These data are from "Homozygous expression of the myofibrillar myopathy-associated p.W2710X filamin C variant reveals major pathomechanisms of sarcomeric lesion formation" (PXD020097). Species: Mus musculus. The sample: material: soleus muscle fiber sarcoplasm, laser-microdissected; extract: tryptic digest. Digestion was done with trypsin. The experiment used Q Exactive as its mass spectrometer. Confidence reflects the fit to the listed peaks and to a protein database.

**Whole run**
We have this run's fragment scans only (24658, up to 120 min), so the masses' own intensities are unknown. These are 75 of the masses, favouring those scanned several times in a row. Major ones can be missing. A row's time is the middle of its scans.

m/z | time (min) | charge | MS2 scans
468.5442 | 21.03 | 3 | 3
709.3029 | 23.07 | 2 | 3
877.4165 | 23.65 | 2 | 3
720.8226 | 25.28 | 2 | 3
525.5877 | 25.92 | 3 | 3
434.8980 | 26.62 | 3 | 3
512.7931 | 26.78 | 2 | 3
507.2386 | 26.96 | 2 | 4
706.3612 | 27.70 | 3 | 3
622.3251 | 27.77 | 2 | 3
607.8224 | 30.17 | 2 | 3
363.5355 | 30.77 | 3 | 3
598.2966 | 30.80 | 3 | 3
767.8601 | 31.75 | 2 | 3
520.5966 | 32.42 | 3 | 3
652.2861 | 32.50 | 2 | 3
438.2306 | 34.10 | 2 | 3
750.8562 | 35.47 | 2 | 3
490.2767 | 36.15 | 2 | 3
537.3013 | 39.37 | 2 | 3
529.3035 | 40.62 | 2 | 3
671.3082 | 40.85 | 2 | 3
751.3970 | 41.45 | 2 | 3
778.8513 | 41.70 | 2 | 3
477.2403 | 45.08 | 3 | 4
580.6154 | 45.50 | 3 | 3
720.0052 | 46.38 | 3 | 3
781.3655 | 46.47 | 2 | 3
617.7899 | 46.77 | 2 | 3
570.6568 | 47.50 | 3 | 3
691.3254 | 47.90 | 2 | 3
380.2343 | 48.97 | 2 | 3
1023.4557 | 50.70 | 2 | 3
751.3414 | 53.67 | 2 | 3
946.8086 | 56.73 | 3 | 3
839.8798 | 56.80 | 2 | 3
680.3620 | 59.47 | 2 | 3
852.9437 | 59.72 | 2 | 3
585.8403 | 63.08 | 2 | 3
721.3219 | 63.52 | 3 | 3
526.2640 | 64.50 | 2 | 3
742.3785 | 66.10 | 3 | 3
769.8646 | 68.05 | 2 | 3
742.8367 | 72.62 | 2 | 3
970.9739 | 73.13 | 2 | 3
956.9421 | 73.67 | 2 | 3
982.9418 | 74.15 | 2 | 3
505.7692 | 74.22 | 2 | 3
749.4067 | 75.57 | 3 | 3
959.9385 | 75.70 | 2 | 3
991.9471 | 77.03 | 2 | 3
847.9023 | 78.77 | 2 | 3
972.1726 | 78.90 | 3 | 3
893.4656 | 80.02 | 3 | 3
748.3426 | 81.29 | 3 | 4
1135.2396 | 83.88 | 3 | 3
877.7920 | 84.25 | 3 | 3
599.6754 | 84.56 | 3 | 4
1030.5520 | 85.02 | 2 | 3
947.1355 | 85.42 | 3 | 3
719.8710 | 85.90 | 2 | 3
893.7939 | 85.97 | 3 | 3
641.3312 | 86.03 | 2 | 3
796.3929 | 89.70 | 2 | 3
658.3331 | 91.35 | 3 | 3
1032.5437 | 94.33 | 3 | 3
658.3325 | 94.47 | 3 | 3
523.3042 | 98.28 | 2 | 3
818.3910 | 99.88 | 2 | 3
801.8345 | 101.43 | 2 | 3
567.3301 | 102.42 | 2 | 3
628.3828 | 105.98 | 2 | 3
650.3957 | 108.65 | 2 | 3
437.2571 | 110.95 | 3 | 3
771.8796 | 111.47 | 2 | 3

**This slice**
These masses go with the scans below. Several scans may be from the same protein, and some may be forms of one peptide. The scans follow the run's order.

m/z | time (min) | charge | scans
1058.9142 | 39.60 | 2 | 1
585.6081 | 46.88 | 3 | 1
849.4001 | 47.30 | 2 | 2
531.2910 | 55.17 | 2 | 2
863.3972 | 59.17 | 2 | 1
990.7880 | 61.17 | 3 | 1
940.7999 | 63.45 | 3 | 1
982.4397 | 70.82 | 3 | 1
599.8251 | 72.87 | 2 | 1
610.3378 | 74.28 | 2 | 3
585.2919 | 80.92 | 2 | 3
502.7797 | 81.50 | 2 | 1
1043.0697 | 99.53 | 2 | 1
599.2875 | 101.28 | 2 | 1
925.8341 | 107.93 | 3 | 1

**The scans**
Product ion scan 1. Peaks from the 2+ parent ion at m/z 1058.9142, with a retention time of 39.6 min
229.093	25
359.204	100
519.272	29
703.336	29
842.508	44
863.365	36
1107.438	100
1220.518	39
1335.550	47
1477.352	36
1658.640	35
ID: GDGQTC(cam)YDIDEC(cam)SEQPSR
P(correct): 90%
From: Nidogen-1 (Nid1, P10493)
Labelled peaks: y3 (359.204), y6 (703.336), y7 (863.365), y9 (1107.438), y10 (1220.518), y11 (1335.550), y13 (1658.640)

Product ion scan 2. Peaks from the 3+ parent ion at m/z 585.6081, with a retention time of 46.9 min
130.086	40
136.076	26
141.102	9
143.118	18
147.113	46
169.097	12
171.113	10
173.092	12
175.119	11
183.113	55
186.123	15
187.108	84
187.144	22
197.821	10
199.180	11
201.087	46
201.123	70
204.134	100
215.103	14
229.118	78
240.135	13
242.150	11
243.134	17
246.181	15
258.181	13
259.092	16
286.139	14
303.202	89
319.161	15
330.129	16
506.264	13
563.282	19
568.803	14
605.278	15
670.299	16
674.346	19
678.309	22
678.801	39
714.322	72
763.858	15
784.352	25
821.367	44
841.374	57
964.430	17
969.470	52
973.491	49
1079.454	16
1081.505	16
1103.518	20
ID: IDVAEEEKYDMEVK(cam)
P(correct): 35%
Competing matches: IDVAEEEKYD(cam)MEVK [15%]; IDVAEEEKYDME(cam)VK [10%]; IDVAEEEKYDM(cam)EVK [10%]
From: Troponin I, fast skeletal muscle (Tnni2, P13412), if the peptide is right
Labelled peaks, assuming the first: immonium Y (136.076), VA-CO internal (143.118), VA internal (171.113), AE-CO internal (173.092), y1-H2O (186.123), y1-NH3 (187.108), AE internal (201.087), a2 (201.123), y1 (204.134), DV internal (215.103), b2 (229.118), EE internal (259.092), DVA internal (286.139), y2 (303.202), AEE internal (330.129), y4 (563.282), y9-H2O++ (605.278), y5 (678.309), y10++ (678.801), y11++ (714.322), y12++ (763.858), y13++ (821.367), y6 (841.374), y7 (969.470)

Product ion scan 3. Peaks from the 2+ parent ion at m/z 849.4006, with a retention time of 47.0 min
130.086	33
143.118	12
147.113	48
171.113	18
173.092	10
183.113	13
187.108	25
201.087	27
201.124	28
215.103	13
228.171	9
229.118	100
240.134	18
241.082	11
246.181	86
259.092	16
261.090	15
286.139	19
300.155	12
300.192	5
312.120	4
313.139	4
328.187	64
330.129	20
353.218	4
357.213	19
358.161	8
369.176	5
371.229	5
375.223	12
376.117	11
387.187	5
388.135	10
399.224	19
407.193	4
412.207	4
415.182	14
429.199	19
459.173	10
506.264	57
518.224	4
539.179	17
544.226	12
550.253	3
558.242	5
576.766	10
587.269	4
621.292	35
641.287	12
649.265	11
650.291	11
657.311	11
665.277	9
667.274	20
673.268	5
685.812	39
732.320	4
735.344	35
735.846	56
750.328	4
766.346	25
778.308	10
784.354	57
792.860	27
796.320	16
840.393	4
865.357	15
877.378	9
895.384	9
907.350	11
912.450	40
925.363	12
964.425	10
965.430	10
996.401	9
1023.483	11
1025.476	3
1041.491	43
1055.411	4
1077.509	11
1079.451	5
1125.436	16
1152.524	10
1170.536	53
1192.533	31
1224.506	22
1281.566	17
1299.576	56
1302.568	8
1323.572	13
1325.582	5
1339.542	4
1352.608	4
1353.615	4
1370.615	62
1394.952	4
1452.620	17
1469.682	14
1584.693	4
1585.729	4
ID: IDVAEEEKYDMEVK
P(correct): 99%
From: Troponin I, fast skeletal muscle (Tnni2, P13412)
Labelled peaks: y1-NH3 (130.086), VA-CO internal (143.118), y1 (147.113), VA internal (171.113), AE-CO internal (173.092), DV-CO internal (187.108), AE internal (201.087), a2 (201.124), DV internal (215.103), y2-H2O (228.171), b2 (229.118), EE-H2O internal (241.082), y2 (246.181), EE internal (259.092), ME internal (261.090), DVA internal (286.139), VAE internal (300.155), a3 (300.192), AEE-H2O internal (312.120), b3 (328.187), AEE internal (330.129), y3-H2O (357.213), EEK-H2O internal (369.176), a4 (371.229), y3 (375.223), DME internal (376.117), EEK internal (387.187), EEE internal (388.135), b4 (399.224), KYD internal (407.193), DVAE internal (415.182), VAEE internal (429.199), AEEE internal (459.173), y4 (506.264), YDME internal (539.179), EEKY internal (550.253), y9-H2O++ (576.766), y5 (621.292), y10-H2O++ (641.287), y10++ (650.291), b6 (657.311), y11++ (685.812), y12++ (735.344), y12++ 13C (735.846), y6-H2O (766.346), y6 (784.354), y13++ (792.860), p-H2O++ (840.393), y7 (912.450), y8-H2O (1023.483), y8 (1041.491), b9 (1077.509), y9-H2O (1152.524), y9 (1170.536), b10 (1192.533), y10-H2O (1281.566), y10 (1299.576), b11 (1323.572), y11-H2O (1352.608), y11-H2O 13C (1353.615), y11 (1370.615), b12 (1452.620), y12 (1469.682)

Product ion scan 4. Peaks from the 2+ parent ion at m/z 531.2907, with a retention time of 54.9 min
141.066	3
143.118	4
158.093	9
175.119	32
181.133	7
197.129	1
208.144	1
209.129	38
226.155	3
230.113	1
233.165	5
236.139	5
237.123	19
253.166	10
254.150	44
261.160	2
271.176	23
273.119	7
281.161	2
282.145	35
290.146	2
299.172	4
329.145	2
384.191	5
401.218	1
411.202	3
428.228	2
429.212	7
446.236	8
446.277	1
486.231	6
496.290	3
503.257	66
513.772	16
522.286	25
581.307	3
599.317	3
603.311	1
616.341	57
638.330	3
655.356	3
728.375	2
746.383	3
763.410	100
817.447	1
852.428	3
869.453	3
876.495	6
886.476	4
ID: (cam)-QIFLGGVDR
P(correct): 90%
From: ADP/ATP translocase 1 (Slc25a4, P48962)
Labelled peaks: a1 (158.093), y1 (175.119), IF-CO internal (233.165), IF internal (261.160), a2 (271.176), y2-NH3 (273.119), b2-H2O (281.161), b2-NH3 (282.145), y2 (290.146), b2 (299.172), GGVD internal (329.145), b3-H2O (428.228), b3-NH3 (429.212), b3 (446.236), y5-NH3 (486.231), y5 (503.257), p-H2O++ (522.286), b5-NH3 (599.317), b5 (616.341), b6-H2O (655.356), y7-NH3 (746.383), y7 (763.410), b8-H2O (869.453), y8 (876.495)

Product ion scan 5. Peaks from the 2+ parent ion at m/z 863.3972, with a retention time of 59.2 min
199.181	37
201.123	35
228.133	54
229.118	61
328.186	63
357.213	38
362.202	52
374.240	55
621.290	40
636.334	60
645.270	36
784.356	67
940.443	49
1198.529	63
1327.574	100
Against scan 3, the neutral mass is about 27.99 Da heavier. Recurring here: that scan's b2, b3, y5 and y6. Moved by the same mass: that scan's y7 to 940.443, y9 to 1198.529, y10 to 1327.574.
ID: IDVAEEEK(fo)YDMEVK
P(correct): 90%
From: Troponin I, fast skeletal muscle (Tnni2, P13412)
Labelled peaks: a2 (201.123), b2 (229.118), b3 (328.186), y3-H2O (357.213), y5 (621.290), y6 (784.356), y7 (940.443), y9 (1198.529), y10 (1327.574)

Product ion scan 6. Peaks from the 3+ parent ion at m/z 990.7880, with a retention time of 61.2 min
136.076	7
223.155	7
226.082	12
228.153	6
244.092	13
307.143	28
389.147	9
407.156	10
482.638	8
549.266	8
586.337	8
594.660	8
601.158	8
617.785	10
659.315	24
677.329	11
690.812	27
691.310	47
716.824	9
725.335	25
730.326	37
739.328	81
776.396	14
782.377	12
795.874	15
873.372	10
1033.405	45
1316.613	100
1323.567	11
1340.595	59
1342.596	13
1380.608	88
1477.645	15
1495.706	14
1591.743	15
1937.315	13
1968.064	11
ID: ENYLSEHC(cam)PPLHIPGSM(ox)SEVQELC(cam)K
P(correct): 90%
From: Troponin I, fast skeletal muscle (Tnni2, P13412)
Labelled peaks: immonium Y (136.076), b2-H2O (226.082), b2 (244.092), y2 (307.143), b3-H2O (389.147), b3 (407.156), y4 (549.266), y5-H2O (659.315), y5 (677.329), y12++ (690.812), b12-H2O++ (730.326), b12++ (739.328), y6 (776.396), b13++ (795.874), b7 (873.372), b8 (1033.405), y12-CH4SO (1316.613), b11-NH3 (1323.567), b11 (1340.595), y12 (1380.608), b12 (1477.645)

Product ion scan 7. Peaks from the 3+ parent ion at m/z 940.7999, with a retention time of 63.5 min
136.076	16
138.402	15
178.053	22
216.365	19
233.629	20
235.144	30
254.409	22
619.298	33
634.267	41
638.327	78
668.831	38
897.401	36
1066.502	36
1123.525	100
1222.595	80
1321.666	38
ID: NHSSLVTQQNQVYVVGGLYVDEENK
P(correct): 90%
From: Kelch-like protein 41 (Klhl41, A2AUC9)
Labelled peaks: immonium Y (136.076), b11++ (619.298), y5 (634.267), b6 (638.327), b12++ (668.831), y9 (1066.502), y10 (1123.525), y11 (1222.595), y12 (1321.666)

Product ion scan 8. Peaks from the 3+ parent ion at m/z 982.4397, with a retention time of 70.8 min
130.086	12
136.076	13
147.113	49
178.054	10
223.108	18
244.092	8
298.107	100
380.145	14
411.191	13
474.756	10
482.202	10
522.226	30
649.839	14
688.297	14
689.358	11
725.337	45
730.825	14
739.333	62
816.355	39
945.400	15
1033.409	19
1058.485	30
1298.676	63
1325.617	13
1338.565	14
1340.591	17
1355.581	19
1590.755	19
ID: ENYLSEHC(cam)PPLHIPGSMSEVQELC(triox)K
P(correct): 40%
From: Troponin I, fast skeletal muscle (Tnni2, P13412), if the peptide is right
Labelled peaks: y1-NH3 (130.086), immonium Y (136.076), y1 (147.113), b2 (244.092), y2 (298.107), y3 (411.191), y4-H2O (522.226), b12-NH3++ (730.825), b12++ (739.333), b8 (1033.409), y12-NH3 (1338.565), b11 (1340.591), y12 (1355.581), b13 (1590.755)

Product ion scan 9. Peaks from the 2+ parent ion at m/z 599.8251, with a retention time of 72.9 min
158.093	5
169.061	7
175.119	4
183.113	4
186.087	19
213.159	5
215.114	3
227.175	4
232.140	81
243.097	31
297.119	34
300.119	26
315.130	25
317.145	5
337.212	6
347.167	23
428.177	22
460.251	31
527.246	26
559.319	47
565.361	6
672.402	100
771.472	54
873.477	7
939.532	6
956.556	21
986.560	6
ID: (ac)-AEGQVLVLDGR
P(correct): 99%
From: Large ribosomal subunit protein uL13 (Rpl13a, P19253)
Labelled peaks: y1-NH3 (158.093), y1 (175.119), GQ internal (186.087), VL internal (213.159), y2-NH3 (215.114), y2 (232.140), b2 (243.097), EGQ-H2O internal (297.119), b3 (300.119), EGQ internal (315.130), y3 (347.167), b4 (428.177), y4 (460.251), b5 (527.246), y5 (559.319), y6 (672.402), y7 (771.472), y9-NH3 (939.532), y9 (956.556)

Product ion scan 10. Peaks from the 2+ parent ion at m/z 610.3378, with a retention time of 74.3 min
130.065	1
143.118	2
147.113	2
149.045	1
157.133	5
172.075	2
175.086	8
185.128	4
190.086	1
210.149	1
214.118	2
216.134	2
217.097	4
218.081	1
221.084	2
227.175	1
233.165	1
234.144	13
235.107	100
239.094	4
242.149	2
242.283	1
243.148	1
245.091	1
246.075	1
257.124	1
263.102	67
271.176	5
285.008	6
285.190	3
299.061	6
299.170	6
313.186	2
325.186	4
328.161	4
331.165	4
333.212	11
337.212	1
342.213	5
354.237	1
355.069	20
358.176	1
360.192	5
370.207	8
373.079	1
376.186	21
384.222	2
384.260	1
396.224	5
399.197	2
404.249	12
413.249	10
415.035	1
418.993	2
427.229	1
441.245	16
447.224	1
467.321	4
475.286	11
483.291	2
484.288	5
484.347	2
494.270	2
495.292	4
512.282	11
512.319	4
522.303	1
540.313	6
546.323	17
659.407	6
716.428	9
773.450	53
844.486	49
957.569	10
ID: DFLAGGIAAAVSK
P(correct): 99%
From: ADP/ATP translocase 1 (Slc25a4, P48962)
Labelled peaks: y1 (147.113), LA-CO internal (157.133), LA internal (185.128), AAA internal (214.118), y2-H2O (216.134), y2 (234.144), a2 (235.107), LAG internal (242.149), b2-H2O (245.091), b2 (263.102), LAGG internal (299.170), GIAA internal (313.186), y3 (333.212), b3-H2O (358.176), b3 (376.186), y4 (404.249), b4 (447.224), y5 (475.286), y6 (546.323), y7 (659.407), y8 (716.428), y9 (773.450), y10 (844.486), y11 (957.569)

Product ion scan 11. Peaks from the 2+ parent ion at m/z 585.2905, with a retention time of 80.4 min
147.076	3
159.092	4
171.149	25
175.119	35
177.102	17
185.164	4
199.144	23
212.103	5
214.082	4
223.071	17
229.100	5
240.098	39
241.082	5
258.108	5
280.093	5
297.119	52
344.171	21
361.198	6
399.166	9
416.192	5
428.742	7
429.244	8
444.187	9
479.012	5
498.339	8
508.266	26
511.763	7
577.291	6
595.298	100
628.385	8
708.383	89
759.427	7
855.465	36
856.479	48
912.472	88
ID: EQGFLSFWR
P(correct): 99%
From: ADP/ATP translocase 1 (Slc25a4, P48962)
Labelled peaks: immonium W (159.092), y1 (175.119), b2-H2O (240.098), b2-NH3 (241.082), b2 (258.108), b3-H2O (297.119), y2-NH3 (344.171), y2 (361.198), b4-H2O (444.187), y3 (508.266), y8-H2O++ (511.763), y4-H2O (577.291), y4 (595.298), y5 (708.383), y7 (912.472)

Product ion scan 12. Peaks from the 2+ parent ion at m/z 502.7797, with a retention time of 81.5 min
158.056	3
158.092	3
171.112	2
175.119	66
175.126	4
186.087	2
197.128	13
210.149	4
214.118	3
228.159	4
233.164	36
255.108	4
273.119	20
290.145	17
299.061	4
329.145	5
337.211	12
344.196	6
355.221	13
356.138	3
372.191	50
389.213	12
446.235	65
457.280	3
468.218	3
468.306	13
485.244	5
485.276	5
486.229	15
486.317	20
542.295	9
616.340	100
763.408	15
Against scan 4, this peptide measures about 57.02 Da lighter. Shared peaks include that scan's y1, y2 and y7. Moved by the same mass: scan 4's b3 to 389.213, y5 to 446.235 (y4 here).
ID: QIFLGGVDR
P(correct): 99%
From: ADP/ATP translocase 1 (Slc25a4, P48962)
Labelled peaks: y1-NH3 (158.092), LG internal (171.112), y1 (175.119), GGV internal (214.118), y2-NH3 (273.119), y2 (290.145), GGVD internal (329.145), b3-NH3 (372.191), b3 (389.213), y4 (446.235), y5-H2O (485.244), b4-NH3 (485.276), y5-NH3 (486.229), b5-NH3 (542.295), b6 (616.340), y7 (763.408)

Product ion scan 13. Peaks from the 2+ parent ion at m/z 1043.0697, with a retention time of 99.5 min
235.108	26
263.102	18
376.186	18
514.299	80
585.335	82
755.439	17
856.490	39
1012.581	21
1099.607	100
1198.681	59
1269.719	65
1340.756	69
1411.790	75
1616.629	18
Against scan 10, this peptide measures about 865.46 Da heavier. Recurring here: that scan's b2 and b3. Moved by the same mass: that scan's y1 to 1012.581 (y9 here), y2 to 1099.607 (y10 here), y3 to 1198.681 (y11 here), y4 to 1269.719 (y12 here), y5 to 1340.756 (y13 here).
ID: DFLAGGIAAAVSK(fo)TAVAPIER
P(correct): 90%
From: ADP/ATP translocase 1 (Slc25a4, P48962)
Labelled peaks: a2 (235.108), b2 (263.102), b3 (376.186), y4 (514.299), y5 (585.335), y7 (755.439), y8 (856.490), y9 (1012.581), y10 (1099.607), y11 (1198.681), y12 (1269.719), y13 (1340.756), y14 (1411.790)

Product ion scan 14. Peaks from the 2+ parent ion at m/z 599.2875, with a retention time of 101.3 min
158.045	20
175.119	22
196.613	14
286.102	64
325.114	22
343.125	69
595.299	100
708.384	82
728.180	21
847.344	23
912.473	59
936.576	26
Compared with scan 11, the neutral mass is about 27.99 Da heavier. Recurring here: scan 11's y1, y4, y5 and y7. Shifted by that mass: scan 11's b2 to 286.102.
ID: (fo)-EQGFLSFWR
P(correct): 90%
From: ADP/ATP translocase 1 (Slc25a4, P48962)
Labelled peaks: b1 (158.045), y1 (175.119), b2 (286.102), b3-H2O (325.114), b3 (343.125), y4 (595.299), y5 (708.384), y7 (912.473)

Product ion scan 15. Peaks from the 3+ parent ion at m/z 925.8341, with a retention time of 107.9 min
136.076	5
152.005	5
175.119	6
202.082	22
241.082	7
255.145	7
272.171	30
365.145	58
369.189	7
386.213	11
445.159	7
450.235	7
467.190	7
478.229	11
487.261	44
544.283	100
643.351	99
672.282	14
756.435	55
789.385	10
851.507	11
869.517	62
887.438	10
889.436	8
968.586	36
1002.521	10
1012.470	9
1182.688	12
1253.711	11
ID: no confident match

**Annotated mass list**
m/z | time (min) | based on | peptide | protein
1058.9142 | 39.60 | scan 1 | GDGQTC(cam)YDIDEC(cam)SEQPSR | Nid1
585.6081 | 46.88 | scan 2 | IDVAEEEKYDMEVK(cam) (only a guess) | Tnni2, if the peptide is right
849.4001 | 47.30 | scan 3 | IDVAEEEKYDMEVK | Tnni2
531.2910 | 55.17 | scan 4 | (cam)-QIFLGGVDR | Slc25a4
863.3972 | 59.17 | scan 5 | IDVAEEEK(fo)YDMEVK | Tnni2
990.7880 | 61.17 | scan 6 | ENYLSEHC(cam)PPLHIPGSM(ox)SEVQELC(cam)K | Tnni2
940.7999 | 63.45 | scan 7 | NHSSLVTQQNQVYVVGGLYVDEENK | Klhl41
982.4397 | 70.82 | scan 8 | ENYLSEHC(cam)PPLHIPGSMSEVQELC(triox)K (only a guess) | Tnni2, if the peptide is right
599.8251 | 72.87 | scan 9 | (ac)-AEGQVLVLDGR | Rpl13a
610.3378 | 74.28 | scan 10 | DFLAGGIAAAVSK | Slc25a4
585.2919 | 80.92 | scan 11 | EQGFLSFWR | Slc25a4
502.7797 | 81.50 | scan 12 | QIFLGGVDR | Slc25a4
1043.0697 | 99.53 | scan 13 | DFLAGGIAAAVSK(fo)TAVAPIER | Slc25a4
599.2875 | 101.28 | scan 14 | (fo)-EQGFLSFWR | Slc25a4
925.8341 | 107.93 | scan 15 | unknown | -

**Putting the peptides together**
- Scans 3, 5 and 6: 2 peptides of Troponin I, fast skeletal muscle (Tnni2, P13412). These scans cover residues 42-66 and 72-85 of its 182 residues. Scans 2 and 8 may belong here too.
- Scans 4, 10, 11, 12, 13 and 14: 4 peptides of ADP/ATP translocase 1 (Slc25a4, P48962). These scans cover residues 11-31, 64-72 and 97-105 of its 298 residues.